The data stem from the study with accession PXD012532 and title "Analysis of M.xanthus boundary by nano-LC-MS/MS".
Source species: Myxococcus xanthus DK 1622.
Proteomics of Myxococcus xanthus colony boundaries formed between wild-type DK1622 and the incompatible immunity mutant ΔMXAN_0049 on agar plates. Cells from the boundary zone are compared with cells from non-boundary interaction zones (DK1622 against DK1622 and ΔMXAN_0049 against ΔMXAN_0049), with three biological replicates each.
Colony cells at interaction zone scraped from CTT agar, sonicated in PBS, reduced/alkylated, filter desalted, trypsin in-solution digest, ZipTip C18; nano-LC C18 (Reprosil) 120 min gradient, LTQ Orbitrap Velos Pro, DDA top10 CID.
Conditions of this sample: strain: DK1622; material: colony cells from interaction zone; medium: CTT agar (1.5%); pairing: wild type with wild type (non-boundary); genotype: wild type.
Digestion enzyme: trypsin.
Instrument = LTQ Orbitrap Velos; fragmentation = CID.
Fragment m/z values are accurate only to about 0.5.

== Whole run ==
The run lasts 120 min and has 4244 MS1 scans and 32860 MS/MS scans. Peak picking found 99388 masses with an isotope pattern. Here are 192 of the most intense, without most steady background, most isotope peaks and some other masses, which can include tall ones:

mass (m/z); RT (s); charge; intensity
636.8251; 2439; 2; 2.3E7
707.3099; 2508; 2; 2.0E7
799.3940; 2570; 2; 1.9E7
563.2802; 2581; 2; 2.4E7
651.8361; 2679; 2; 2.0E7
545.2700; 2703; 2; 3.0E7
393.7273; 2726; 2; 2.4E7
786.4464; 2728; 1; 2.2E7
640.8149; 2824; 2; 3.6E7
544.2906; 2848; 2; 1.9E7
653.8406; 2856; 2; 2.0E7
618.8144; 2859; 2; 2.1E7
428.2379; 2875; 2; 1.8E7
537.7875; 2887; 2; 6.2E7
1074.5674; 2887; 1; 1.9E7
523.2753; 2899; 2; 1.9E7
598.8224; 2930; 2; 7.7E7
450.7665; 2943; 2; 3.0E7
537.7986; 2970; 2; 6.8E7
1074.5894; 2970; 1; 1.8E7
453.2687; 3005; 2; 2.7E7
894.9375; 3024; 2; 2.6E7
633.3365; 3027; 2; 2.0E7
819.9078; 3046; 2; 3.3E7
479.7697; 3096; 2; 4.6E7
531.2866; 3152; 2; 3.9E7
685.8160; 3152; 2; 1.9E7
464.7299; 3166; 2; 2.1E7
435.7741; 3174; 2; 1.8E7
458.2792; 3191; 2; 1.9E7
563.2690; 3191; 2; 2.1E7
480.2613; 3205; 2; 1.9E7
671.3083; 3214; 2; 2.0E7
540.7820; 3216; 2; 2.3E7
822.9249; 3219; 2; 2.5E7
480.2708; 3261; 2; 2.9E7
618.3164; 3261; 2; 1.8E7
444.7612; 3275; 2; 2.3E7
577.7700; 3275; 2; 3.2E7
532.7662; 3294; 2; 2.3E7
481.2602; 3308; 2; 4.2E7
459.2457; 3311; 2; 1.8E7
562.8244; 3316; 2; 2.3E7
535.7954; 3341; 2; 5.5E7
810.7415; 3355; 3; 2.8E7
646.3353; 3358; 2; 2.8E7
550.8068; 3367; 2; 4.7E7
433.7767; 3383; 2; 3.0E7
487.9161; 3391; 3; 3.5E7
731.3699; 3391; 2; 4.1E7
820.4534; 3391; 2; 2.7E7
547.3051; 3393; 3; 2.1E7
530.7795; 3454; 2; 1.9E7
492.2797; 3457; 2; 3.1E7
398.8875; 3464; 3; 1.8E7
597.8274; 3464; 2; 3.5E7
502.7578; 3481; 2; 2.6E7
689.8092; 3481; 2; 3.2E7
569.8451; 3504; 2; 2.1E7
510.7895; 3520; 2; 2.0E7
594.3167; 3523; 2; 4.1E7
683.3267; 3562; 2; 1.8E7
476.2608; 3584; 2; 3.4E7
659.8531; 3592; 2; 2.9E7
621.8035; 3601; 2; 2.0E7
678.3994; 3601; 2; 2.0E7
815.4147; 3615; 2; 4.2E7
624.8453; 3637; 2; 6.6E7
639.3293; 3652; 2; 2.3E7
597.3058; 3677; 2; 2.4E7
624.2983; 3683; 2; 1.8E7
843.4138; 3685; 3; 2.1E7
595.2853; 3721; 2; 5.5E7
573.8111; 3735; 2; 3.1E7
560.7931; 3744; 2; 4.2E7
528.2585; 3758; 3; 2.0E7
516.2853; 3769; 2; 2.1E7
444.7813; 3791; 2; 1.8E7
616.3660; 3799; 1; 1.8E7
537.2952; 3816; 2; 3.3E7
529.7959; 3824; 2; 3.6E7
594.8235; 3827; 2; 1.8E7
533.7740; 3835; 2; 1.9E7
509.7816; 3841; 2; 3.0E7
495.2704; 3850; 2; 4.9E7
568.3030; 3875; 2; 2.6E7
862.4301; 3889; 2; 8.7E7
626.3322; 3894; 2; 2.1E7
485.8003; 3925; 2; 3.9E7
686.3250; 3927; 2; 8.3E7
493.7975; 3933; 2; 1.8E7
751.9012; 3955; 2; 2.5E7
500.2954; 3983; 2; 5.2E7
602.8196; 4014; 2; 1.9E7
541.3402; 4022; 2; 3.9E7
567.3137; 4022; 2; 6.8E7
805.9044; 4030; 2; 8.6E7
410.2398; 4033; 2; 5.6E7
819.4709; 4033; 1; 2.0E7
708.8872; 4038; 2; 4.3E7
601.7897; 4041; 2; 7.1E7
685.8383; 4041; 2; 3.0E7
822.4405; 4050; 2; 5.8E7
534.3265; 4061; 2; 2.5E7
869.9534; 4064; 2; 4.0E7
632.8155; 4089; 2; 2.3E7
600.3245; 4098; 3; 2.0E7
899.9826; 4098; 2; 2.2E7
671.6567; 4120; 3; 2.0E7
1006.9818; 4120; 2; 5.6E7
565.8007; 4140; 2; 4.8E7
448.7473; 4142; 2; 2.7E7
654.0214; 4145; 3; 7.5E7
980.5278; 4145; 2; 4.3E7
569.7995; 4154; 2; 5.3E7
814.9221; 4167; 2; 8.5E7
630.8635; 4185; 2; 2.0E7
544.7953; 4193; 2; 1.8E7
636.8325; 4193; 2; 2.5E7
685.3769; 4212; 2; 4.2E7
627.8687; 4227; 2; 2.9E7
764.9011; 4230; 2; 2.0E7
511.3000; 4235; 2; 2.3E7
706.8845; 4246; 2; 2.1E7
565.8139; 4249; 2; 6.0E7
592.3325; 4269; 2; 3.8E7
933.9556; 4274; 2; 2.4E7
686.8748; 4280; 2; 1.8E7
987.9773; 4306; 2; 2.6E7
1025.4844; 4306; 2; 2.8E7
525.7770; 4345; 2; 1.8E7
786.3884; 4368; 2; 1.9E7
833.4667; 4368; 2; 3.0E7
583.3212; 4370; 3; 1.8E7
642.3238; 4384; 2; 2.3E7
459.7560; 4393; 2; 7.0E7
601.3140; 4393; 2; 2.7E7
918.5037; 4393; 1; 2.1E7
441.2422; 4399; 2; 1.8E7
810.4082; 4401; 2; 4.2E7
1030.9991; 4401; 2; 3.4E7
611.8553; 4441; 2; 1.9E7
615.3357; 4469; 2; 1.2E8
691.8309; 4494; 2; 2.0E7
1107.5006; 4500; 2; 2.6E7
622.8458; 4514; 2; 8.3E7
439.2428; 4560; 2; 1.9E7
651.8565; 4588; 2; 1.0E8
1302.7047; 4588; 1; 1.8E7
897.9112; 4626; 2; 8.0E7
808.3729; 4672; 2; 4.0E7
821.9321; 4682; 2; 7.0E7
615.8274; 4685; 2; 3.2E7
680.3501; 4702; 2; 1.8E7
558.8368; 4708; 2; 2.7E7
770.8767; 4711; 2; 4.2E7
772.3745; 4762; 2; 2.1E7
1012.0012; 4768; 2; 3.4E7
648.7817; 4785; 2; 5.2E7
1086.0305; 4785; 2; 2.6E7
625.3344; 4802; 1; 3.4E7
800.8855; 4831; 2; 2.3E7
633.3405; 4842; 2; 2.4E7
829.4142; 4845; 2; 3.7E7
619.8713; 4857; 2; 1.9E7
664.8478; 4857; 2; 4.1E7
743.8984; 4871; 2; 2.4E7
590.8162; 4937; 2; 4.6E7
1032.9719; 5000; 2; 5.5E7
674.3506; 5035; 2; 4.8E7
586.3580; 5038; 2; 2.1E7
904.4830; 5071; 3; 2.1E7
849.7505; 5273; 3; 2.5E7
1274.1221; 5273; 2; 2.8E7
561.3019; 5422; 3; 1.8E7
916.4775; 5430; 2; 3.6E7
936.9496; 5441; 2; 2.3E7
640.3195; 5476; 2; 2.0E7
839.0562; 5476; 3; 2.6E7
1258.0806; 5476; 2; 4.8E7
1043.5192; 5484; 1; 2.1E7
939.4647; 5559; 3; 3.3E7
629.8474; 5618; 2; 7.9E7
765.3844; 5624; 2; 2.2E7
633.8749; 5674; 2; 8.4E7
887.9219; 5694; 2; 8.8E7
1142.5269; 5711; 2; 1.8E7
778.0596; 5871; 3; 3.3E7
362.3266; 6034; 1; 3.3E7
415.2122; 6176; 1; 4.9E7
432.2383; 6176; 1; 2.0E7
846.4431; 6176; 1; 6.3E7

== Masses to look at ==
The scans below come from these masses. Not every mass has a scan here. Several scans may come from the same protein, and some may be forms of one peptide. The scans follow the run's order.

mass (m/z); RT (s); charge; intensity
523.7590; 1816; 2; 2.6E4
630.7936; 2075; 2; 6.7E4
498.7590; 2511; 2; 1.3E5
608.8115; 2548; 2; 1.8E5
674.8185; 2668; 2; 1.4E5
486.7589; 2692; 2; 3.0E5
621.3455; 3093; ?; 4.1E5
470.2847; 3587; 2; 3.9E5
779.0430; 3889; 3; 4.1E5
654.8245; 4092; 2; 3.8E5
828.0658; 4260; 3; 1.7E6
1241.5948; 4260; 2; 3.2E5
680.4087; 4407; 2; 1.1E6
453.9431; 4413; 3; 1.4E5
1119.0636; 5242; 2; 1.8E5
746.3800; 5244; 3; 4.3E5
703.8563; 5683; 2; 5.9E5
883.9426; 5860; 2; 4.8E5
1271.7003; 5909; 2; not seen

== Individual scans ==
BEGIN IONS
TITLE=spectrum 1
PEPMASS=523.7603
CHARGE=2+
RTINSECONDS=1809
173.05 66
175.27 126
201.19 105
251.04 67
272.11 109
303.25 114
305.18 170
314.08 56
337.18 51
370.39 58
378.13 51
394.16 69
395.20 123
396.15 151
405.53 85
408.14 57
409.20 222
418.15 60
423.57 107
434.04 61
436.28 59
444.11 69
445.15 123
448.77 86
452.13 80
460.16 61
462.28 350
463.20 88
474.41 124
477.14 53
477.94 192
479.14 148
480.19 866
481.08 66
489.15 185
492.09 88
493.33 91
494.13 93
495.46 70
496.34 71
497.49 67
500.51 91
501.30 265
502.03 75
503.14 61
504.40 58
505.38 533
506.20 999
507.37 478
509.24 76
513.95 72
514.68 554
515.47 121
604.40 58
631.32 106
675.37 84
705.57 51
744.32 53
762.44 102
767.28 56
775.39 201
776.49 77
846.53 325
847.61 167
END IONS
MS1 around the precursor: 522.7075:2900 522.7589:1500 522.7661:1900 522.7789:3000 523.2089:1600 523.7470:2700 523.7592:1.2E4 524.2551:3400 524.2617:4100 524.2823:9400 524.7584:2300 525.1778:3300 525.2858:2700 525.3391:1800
Rank 1: VTAGSTEEPR 0.98
From: Probable cytosol aminopeptidase (pepA, Q1D2K4)
Matched peaks: a2 (173.05); y1 (175.27); b2 (201.19); y2 or b3 (272.11); y9 2+ (474.41); parent-H2O 2+ (514.68); y5 (631.32); y7 or b8 (775.39); y8 (846.53); y8 iso1 (847.61)

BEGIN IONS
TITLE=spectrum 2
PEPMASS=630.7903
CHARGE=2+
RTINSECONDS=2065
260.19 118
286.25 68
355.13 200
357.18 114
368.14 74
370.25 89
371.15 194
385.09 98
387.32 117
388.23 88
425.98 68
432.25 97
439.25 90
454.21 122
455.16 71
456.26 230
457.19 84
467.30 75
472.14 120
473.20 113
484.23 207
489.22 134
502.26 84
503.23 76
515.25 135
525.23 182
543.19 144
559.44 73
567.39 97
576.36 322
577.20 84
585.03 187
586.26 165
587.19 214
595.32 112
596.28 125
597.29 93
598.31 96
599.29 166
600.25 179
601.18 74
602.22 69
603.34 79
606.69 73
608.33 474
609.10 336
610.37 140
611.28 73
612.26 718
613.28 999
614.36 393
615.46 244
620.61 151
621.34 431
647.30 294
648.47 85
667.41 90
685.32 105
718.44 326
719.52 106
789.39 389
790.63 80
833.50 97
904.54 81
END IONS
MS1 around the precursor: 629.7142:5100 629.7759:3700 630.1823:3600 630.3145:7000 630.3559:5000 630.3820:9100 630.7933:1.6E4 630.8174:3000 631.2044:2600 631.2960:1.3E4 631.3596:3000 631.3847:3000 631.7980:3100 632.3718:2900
Rank 1: EDQVAAASNAER 0.90
From: Uncharacterized protein (MXAN_1263, Q1DCV3)
Matched peaks: y2-H2O (286.25); b3-H2O (355.13); y3-H2O (357.18); b4-H2O (454.21); y4 (489.22); a5 (515.25); b5-H2O (525.23); b5 (543.19); y5 (576.36); y5 iso1 (577.20); b6-H2O (596.28); parent-H2O 2+ (621.34); y6 (647.30); y6 iso1 (648.47); b7-H2O (667.41); b7 (685.32); y7 (718.44); y7 iso1 (719.52); y8 (789.39)

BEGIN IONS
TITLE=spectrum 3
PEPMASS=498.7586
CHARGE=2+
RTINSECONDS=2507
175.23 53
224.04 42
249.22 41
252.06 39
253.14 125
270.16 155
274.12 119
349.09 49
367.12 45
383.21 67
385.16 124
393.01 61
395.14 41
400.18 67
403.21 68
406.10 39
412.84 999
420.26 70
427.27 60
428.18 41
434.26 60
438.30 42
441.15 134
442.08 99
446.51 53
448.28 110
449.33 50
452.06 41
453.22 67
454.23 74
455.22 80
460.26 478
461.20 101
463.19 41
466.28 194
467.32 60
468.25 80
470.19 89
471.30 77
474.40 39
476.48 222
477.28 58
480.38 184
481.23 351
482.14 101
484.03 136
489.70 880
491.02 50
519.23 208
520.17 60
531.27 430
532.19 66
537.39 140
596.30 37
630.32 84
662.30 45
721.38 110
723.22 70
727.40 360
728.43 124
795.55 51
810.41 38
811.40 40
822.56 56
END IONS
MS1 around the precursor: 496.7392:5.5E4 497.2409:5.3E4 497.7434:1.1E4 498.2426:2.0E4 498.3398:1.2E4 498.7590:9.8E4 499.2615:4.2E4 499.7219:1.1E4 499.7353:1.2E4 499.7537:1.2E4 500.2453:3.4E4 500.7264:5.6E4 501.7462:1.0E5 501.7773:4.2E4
Rank 1: DGPPVAGEVR 0.99
From: Uncharacterized protein (MXAN_1263, Q1DCV3)
Matched peaks: y1 (175.23); b3-H2O (252.06); b3 (270.16); y2 (274.12); b4-H2O (349.09); b4 (367.12); y3-H2O (385.16); y3 (403.21); y8 2+ (412.84); y9 2+ (441.15); b5-H2O (448.28); y4 (460.26); y4 iso1 (461.20); b5 (466.28); b5 iso1 (467.32); parent-H2O 2+ (489.70); b6-H2O (519.23); b6-H2O iso1 (520.17); y5 (531.27); y5 iso1 (532.19); b6 (537.39); y6 (630.32); y7 (727.40); y7 iso1 (728.43)

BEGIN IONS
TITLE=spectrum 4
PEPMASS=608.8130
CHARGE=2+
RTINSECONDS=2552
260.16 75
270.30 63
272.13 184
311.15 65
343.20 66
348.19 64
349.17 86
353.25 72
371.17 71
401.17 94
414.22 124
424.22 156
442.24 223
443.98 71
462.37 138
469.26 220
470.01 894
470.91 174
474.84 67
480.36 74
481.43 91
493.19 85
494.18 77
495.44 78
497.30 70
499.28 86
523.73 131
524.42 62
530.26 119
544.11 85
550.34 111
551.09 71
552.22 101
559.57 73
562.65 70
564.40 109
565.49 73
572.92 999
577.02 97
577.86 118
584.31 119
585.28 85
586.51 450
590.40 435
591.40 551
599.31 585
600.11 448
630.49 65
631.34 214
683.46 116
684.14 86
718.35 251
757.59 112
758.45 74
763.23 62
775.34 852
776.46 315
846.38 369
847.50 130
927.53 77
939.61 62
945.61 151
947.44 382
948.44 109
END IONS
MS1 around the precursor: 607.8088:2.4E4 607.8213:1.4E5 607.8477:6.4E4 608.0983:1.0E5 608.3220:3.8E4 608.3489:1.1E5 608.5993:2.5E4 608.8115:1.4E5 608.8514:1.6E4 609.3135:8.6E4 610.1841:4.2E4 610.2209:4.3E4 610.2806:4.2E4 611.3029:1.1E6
Against scan 1, the neutral mass is about 170.11 Da heavier. Recurring here: that scan's y5 and y8. Shifted by that mass: scan 1's b2 to 371.17 (b4 here).
Rank 1: LGVTAGSTEEPR 0.99
From: Probable cytosol aminopeptidase (pepA, Q1D2K4)
Matched peaks: b3 (270.30); y2 (272.13); a4 (343.20); b4-H2O (353.25); b4 (371.17); y3 (401.17); a5 (414.22); b5-H2O (424.22); b5 (442.24); b6 (499.28); y10 2+ (523.73); y4 (530.26); y11 2+ (552.22); y5 (631.34); y6 (718.35); y7 (775.34); y7 iso1 (776.46); y8 (846.38); y8 iso1 (847.50); b10-H2O (927.53); y9 (947.44); y9 iso1 (948.44)

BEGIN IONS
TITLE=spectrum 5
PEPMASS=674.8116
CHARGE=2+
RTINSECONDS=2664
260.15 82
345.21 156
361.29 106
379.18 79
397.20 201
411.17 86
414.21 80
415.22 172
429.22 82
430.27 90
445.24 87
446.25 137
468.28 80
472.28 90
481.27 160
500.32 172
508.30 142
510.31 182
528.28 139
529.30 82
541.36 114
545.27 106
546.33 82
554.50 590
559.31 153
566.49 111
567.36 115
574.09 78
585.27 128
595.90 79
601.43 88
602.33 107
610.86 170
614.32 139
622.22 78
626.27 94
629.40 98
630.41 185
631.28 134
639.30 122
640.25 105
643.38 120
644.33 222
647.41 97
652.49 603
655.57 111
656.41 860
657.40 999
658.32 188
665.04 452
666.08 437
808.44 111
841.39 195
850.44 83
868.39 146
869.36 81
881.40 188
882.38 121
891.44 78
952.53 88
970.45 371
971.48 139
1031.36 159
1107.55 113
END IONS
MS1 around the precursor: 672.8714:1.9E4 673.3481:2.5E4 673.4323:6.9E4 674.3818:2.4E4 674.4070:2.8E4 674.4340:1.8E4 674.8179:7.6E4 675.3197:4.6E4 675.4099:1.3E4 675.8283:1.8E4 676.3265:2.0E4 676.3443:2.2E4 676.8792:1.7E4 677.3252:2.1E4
Rank 1: GALHEC(cam)SIYGNK 0.90
From: Peptidyl-dipeptidase A (MXAN_3581, Q1D6F2)
Matched peaks: b4-H2O (361.29); b4 (379.18); y4 (481.27); b5 (508.30); y9 2+ (554.50); y10 2+ (610.86); y7 (841.39); b8-H2O (850.44); b8 (868.39); b8 iso1 (869.36); y8 (970.45); y8 iso1 (971.48); y9 (1107.55)

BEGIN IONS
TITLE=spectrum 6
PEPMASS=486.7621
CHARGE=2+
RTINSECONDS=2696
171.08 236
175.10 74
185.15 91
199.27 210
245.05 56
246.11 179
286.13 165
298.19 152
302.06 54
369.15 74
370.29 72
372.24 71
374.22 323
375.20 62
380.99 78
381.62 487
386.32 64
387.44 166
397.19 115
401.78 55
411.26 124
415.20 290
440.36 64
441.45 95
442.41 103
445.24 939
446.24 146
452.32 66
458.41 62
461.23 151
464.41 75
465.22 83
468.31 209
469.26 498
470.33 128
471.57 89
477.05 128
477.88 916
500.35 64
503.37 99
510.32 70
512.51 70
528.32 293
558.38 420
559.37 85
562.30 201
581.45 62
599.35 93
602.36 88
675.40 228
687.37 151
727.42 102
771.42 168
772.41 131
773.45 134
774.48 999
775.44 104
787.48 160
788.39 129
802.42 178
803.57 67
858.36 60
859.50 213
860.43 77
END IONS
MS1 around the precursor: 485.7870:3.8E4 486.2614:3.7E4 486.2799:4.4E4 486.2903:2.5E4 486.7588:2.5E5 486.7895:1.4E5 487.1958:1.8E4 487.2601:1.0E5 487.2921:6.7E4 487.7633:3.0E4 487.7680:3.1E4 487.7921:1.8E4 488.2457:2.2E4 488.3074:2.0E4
Rank 1: LGDELAQAR 0.99
From: FKBP-type peptidyl-prolyl isomerase, trigger factor family (MXAN_1178, Q1DD35)
Matched peaks: b2 (171.08); y1 (175.10); y2 (246.11); b3 (286.13); y3 (374.22); y3 iso1 (375.20); b4-H2O (397.19); y7 2+ (401.78); b4 (415.20); y4 (445.24); y4 iso1 (446.24); parent-H2O 2+ (477.88); a5 (500.35); b5-H2O (510.32); b5 (528.32); y5 (558.38); y5 iso1 (559.37); b6 (599.35); y6 (687.37); b7 (727.42); y7 (802.42); y7 iso1 (803.57); y8 (859.50); y8 iso1 (860.43)

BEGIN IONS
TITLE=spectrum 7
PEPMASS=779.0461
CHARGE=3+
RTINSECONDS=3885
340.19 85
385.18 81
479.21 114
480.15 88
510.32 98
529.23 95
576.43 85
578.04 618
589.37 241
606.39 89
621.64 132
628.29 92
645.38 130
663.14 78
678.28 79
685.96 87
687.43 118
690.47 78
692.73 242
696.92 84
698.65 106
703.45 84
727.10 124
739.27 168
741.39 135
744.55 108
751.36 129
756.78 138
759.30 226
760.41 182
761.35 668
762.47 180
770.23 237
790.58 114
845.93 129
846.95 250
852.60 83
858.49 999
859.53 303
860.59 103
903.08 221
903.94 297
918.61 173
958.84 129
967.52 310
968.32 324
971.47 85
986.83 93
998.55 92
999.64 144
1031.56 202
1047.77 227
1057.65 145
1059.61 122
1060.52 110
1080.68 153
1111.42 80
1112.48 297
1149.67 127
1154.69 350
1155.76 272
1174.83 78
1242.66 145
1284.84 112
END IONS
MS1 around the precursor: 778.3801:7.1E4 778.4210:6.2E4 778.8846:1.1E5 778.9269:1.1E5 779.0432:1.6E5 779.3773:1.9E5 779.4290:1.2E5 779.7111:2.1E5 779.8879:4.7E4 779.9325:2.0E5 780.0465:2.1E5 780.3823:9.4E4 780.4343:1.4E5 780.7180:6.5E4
Rank 1: IGAC(cam)ENMPAGNAYKPGDILTSR 0.99
From: Probable cytosol aminopeptidase (pepA, Q1D2K4)
Matched peaks: y5 (589.37); b6-NH3 (628.29); b6 or y18 3+ (645.38); y6-NH3 or y13-H2O 2+ (687.43); b14 2+ (739.27); b7-NH3 (759.30); y7 (761.35); y7 iso1 (762.47); y16 2+ (845.93); y8 (858.49); y8 iso1 (859.53); y17 2+ (903.08); y18 2+ (967.52); b19 2+ or y9 (986.83); y19 2+ (1047.77); y21 2+ (1111.42); y10 (1149.67)

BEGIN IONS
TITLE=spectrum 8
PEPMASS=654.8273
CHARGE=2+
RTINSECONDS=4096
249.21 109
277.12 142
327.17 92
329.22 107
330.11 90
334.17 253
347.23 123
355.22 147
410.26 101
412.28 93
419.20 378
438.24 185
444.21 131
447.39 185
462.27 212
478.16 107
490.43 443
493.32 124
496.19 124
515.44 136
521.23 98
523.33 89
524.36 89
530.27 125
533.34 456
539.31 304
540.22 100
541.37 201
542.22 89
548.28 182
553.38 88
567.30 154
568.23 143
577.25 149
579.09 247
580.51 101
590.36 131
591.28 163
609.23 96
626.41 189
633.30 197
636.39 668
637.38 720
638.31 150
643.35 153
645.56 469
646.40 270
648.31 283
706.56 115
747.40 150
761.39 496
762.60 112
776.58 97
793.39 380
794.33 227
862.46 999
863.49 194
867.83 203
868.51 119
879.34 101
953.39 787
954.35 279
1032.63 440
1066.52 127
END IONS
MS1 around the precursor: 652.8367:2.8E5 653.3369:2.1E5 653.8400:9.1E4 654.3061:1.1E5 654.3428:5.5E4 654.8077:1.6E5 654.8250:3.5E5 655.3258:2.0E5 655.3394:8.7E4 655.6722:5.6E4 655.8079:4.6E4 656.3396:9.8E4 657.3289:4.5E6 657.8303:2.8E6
Rank 1: FEGLTLDADTAR 0.99
From: Peptidyl-dipeptidase A (MXAN_3581, Q1D6F2)
Matched peaks: a2 (249.21); b2 (277.12); y3-H2O (329.22); b3 (334.17); y3 (347.23); y4-H2O (444.21); b4 (447.39); y4 (462.27); b5-H2O (530.27); y5 (533.34); b5 (548.28); b6-H2O (643.35); parent-H2O 2+ (645.56); y6 (648.31); y7 (761.39); y8 (862.46); y8 iso1 (863.49); y10 (1032.63)

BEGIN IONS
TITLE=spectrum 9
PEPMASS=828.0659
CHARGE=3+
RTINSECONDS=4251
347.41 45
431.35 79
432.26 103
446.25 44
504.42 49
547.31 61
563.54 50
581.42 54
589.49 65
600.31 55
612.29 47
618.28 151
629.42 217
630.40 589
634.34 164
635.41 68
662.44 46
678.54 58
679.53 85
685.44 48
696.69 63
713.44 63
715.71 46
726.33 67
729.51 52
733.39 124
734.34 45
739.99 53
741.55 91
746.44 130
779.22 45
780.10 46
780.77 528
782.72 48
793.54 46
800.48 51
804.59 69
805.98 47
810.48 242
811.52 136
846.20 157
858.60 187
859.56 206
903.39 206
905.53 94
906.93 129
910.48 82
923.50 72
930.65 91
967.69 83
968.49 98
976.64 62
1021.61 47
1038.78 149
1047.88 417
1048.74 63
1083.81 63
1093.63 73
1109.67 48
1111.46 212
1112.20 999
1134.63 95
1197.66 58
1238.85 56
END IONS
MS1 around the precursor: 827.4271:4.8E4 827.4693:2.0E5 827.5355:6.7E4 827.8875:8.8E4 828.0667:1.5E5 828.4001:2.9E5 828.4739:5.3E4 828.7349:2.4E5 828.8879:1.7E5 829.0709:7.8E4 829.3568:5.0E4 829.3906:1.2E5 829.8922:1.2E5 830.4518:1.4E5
Against scan 7, this peptide measures about 147.06 Da heavier. Shared peaks include that scan's y5, y8, y16 2+, y17 2+, y18 2+ and y19 2+.
Rank 1: FIGAC(cam)ENMPAGNAYKPGDILTSR 0.90
From: Probable cytosol aminopeptidase (pepA, Q1D2K4)
Matched peaks: y5 (589.49); y21 3+ (741.55); y15 2+ (780.77); y16 2+ (846.20); y8 (858.60); y17 2+ (903.39); b8 (923.50); y18 2+ (967.69); y9-H2O (968.49); y19 2+ (1047.88); y21 2+ or b21 2+ (1111.46)

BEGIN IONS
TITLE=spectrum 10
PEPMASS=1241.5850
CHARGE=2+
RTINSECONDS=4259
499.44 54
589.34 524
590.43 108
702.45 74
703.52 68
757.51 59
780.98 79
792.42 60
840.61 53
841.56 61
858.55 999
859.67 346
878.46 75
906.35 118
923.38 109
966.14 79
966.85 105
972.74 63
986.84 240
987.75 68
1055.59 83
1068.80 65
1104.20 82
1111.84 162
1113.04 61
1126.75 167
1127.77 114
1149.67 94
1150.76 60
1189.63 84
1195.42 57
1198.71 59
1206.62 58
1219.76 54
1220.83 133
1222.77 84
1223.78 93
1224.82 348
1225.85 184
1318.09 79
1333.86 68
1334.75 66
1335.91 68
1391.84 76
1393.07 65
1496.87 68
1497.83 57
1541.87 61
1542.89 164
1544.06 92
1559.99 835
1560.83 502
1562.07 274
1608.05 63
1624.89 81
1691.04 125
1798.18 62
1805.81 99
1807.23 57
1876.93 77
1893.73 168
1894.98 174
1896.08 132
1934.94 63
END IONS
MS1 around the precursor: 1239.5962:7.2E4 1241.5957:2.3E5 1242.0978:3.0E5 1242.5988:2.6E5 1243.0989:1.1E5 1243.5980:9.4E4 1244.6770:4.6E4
The same neutral mass as scan 9, in a different charge state and at about the same time. Shared peaks include that scan's b8, y5 and y8.
Rank 1: FIGAC(cam)ENMPAGNAYKPGDILTSR 0.90
From: Probable cytosol aminopeptidase (pepA, Q1D2K4)
Matched peaks: y5 (589.34); y5 iso1 (590.43); b7 (792.42); y8-H2O (840.61); y8-NH3 (841.56); y8 (858.55); y8 iso1 (859.67); b8-NH3 (906.35); b8 (923.38); y9 (986.84); y9 iso1 (987.75); y21 2+ (1111.84); y10 (1149.67); y10 iso1 (1150.76); y11 (1220.83); b13 (1333.86); y13 (1391.84); b14 (1496.87); b14 iso1 (1497.83); y15-H2O (1541.87); y15-NH3 (1542.89); y15-NH3 iso1 (1544.06); y15 (1559.99); y15 iso1 (1560.83); b15 (1624.89); y16 (1691.04); b18-NH3 (1876.93); b18 (1893.73)

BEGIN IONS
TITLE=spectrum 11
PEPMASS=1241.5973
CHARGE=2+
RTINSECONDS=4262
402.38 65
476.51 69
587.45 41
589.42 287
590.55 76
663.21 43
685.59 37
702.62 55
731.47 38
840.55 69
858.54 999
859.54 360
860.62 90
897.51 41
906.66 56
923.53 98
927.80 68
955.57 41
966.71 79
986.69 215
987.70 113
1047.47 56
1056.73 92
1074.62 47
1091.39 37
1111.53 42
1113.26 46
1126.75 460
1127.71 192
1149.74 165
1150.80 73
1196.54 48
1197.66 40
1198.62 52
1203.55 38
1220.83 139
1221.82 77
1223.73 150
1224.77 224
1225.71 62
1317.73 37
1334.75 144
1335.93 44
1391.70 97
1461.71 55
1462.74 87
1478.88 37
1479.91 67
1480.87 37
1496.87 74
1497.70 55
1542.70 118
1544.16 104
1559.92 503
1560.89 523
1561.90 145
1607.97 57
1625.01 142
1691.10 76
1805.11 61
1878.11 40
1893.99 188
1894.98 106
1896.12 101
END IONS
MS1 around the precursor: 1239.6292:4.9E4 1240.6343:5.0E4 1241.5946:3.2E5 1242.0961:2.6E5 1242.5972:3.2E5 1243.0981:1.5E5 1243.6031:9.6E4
The same neutral mass as scan 9, in a different charge state and at about the same time. Shared peaks include scan 9's b8, y5 and y8.
Rank 1: FIGAC(cam)ENMPAGNAYKPGDILTSR 0.99
From: Probable cytosol aminopeptidase (pepA, Q1D2K4)
Matched peaks: y4 (476.51); y5 (589.42); y5 iso1 (590.55); y8-H2O (840.55); y8 (858.54); y8 iso1 (859.54); b8 (923.53); y9 (986.69); y9 iso1 (987.70); b10-NH3 (1074.62); b10 (1091.39); y10 (1149.74); y10 iso1 (1150.80); y11 (1220.83); y11 iso1 (1221.82); y12-NH3 (1317.73); y12 (1334.75); y12 iso1 (1335.93); y13 (1391.70); y14 (1462.74); b14-H2O (1478.88); b14 (1496.87); b14 iso1 (1497.70); y15 (1559.92); y15 iso1 (1560.89); b15-NH3 (1607.97); b15 (1625.01); y16 (1691.10); y17 (1805.11); b18 (1893.99); b18 iso1 (1894.98)

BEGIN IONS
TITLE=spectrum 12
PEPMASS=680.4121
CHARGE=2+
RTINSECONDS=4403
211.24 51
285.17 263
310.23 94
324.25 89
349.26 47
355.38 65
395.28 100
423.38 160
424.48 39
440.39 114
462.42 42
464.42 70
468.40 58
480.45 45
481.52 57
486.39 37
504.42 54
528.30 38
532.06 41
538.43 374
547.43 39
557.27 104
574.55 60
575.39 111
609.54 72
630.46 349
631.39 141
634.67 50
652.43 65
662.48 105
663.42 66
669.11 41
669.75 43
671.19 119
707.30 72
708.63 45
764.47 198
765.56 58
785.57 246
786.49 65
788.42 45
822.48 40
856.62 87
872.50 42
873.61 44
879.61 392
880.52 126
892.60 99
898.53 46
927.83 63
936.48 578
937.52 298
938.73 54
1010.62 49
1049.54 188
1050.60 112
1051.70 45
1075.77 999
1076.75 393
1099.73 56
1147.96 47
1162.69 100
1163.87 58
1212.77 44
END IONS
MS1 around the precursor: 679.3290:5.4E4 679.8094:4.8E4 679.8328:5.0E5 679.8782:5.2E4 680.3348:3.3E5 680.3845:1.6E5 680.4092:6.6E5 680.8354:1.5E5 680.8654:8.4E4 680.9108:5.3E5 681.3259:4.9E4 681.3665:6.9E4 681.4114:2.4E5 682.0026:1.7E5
Rank 1: VIAALKPPFPVHA 0.99
From: Probable cytosol aminopeptidase (pepA, Q1D2K4)
Matched peaks: b4 (355.38); y4 (423.38); y4 iso1 (424.48); a5 (440.39); b5 (468.40); y11 2+ (574.55); y7 (764.47); y7 iso1 (765.56); y8 (892.60)

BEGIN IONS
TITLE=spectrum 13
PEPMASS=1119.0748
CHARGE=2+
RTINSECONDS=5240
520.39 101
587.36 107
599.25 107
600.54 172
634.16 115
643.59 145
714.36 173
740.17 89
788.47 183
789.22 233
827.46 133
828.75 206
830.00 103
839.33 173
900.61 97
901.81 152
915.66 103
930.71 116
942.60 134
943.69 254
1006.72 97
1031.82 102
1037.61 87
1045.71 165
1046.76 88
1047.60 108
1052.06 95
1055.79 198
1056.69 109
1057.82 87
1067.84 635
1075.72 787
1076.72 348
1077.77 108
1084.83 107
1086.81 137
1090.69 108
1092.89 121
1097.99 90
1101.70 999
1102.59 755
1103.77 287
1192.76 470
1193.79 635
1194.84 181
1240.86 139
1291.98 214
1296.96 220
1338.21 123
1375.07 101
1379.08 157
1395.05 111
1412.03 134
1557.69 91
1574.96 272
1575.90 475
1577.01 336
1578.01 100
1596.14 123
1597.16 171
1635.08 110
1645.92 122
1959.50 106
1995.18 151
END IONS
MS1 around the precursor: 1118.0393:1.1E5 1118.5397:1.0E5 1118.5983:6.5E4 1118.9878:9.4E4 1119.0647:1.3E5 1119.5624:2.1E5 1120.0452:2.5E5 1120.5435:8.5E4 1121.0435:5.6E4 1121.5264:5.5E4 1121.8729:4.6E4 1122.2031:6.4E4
Rank 1: EFVGETPWVHLDIAGPASSPK 0.90
From: Probable cytosol aminopeptidase (pepA, Q1D2K4)
Matched peaks: y7 (643.59); y8 (714.36); y9 (827.46); y10 (942.60); b9 (1045.71); b9 iso1 (1046.76); y11 (1055.79); y11 iso1 (1056.69); y12 (1192.76); y13 (1291.98); y15 (1574.96)

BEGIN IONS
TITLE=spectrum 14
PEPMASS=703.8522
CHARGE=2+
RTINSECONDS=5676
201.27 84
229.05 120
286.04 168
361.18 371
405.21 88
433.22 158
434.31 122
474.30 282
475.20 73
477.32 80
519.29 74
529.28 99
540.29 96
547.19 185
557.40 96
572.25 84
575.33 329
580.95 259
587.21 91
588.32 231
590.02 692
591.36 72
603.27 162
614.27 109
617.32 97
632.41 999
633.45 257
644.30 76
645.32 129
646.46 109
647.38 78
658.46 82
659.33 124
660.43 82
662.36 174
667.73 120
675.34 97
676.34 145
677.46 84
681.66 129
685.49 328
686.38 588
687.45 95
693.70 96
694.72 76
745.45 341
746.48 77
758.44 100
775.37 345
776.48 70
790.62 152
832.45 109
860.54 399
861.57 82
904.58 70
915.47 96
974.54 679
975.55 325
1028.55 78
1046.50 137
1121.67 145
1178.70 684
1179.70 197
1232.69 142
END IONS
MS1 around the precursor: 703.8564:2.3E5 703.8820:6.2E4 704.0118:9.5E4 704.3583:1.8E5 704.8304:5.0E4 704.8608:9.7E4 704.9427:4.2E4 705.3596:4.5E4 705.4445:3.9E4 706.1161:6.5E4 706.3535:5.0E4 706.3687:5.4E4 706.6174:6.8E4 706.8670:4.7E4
Rank 1: DIGFNDLGTLWR 0.99
From: Peptidyl-dipeptidase A (MXAN_3581, Q1D6F2)
Matched peaks: a2 (201.27); b2 (229.05); b3 (286.04); y2 (361.18); a4 (405.21); b4 (433.22); y3 (474.30); y3 iso1 (475.20); a5 (519.29); b5-H2O (529.28); b5 (547.19); y4-H2O (557.40); y4 (575.33); y10 2+ (590.02); y5 (632.41); y5 iso1 (633.45); b6-H2O (644.30); b6-NH3 (645.32); b6 (662.36); y6 (745.45); y6 iso1 (746.48); b7-NH3 (758.44); b7 (775.37); b7 iso1 (776.48); b8 (832.45); y7 (860.54); y7 iso1 (861.57); b9-H2O (915.47); y8 (974.54); y8 iso1 (975.55); b10-H2O (1028.55); b10 (1046.50); y9 (1121.67); y10 (1178.70); y10 iso1 (1179.70); b11 (1232.69)

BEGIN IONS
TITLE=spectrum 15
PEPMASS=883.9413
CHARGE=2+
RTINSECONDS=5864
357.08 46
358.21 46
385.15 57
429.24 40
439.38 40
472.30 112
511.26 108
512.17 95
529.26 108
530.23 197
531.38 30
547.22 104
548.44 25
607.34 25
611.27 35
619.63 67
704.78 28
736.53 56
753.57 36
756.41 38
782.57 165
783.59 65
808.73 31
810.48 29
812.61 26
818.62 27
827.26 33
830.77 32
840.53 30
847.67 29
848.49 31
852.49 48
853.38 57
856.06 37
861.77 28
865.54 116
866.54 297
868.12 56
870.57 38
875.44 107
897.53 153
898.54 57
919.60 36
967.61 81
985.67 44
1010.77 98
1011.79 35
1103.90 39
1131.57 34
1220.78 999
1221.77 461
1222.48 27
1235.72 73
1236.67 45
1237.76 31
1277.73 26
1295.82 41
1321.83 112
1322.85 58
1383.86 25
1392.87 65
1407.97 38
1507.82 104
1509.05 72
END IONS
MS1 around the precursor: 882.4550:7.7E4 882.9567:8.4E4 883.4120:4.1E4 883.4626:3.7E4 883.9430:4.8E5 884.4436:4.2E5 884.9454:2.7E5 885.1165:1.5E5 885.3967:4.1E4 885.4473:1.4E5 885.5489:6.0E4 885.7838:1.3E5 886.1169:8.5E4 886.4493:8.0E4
Rank 1: QMDATPLLDYFSPLR 0.99
From: Peptidyl-dipeptidase A (MXAN_3581, Q1D6F2)
Matched peaks: b3-NH3 (358.21); b4-NH3 (429.24); y4 (472.30); b5-H2O (529.26); b5-NH3 (530.23); b5-NH3 iso1 (531.38); b5 (547.22); y5 (619.63); y6 (782.57); y6 iso1 (783.59); b8-H2O (852.49); b8-NH3 (853.38); b8 (870.57); y7 (897.53); y7 iso1 (898.54); b9-H2O (967.61); b9 (985.67); y8 (1010.77); y8 iso1 (1011.79); b10-NH3 (1131.57); y10 (1220.78); y10 iso1 (1221.77); b11-H2O (1277.73); b11 (1295.82); y11 (1321.83); y11 iso1 (1322.85); y12 (1392.87); y13 (1507.82)

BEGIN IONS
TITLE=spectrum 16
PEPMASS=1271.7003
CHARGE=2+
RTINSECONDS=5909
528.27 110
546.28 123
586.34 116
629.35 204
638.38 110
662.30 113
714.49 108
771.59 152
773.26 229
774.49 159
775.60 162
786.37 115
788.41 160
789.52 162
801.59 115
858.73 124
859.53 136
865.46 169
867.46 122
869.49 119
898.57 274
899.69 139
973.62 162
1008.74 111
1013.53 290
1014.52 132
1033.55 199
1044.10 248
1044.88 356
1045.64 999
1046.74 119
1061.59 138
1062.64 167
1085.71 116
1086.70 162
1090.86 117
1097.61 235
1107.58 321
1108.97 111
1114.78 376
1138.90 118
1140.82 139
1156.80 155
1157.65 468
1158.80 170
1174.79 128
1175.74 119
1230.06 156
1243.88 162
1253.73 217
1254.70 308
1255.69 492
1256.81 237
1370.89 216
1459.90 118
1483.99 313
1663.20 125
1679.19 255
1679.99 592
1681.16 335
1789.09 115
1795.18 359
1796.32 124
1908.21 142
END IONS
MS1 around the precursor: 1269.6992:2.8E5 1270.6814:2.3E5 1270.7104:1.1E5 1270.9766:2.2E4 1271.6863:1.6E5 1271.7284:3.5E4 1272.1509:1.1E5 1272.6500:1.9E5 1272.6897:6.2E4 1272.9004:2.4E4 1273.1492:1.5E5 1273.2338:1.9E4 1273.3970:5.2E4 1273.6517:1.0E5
Rank 1: unassigned

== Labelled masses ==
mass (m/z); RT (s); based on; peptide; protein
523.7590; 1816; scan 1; VTAGSTEEPR; pepA
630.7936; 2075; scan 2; EDQVAAASNAER; Uncharacterized protein (Q1DCV3)
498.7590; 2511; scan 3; DGPPVAGEVR; Uncharacterized protein (Q1DCV3)
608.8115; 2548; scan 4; LGVTAGSTEEPR; pepA
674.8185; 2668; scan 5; GALHEC(cam)SIYGNK; Peptidyl-dipeptidase A (Q1D6F2)
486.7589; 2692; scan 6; LGDELAQAR; FKBP-type peptidyl-prolyl isomerase, trigger factor family (Q1DD35)
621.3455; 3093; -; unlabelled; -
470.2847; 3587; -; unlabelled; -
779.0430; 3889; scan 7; IGAC(cam)ENMPAGNAYKPGDILTSR; pepA
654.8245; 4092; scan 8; FEGLTLDADTAR; Peptidyl-dipeptidase A (Q1D6F2)
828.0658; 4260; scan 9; FIGAC(cam)ENMPAGNAYKPGDILTSR; pepA
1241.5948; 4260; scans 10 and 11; FIGAC(cam)ENMPAGNAYKPGDILTSR; pepA
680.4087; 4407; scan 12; VIAALKPPFPVHA; pepA
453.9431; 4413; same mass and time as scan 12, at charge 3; VIAALKPPFPVHA; pepA
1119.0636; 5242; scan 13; EFVGETPWVHLDIAGPASSPK; pepA
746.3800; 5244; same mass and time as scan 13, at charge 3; EFVGETPWVHLDIAGPASSPK; pepA
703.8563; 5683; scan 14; DIGFNDLGTLWR; Peptidyl-dipeptidase A (Q1D6F2)
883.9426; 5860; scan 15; QMDATPLLDYFSPLR; Peptidyl-dipeptidase A (Q1D6F2)
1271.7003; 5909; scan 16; unlabelled; -

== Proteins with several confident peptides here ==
- Scans 1, 4, 7, 9, 10, 11, 12 and 13: 6 peptides of Probable cytosol aminopeptidase (pepA, Q1D2K4). These scans cover residues 238-249, 309-344 and 459-479 of its 531 residues.
- Scans 2 and 3: 2 peptides of Uncharacterized protein (MXAN_1263, Q1DCV3). These scans cover residues 114-125 and 247-256 of its 272 residues.
- Scans 5, 8, 14 and 15: 4 peptides of Peptidyl-dipeptidase A (MXAN_3581, Q1D6F2). These scans cover residues 111-122, 220-231, 555-566 and 596-610 of its 624 residues.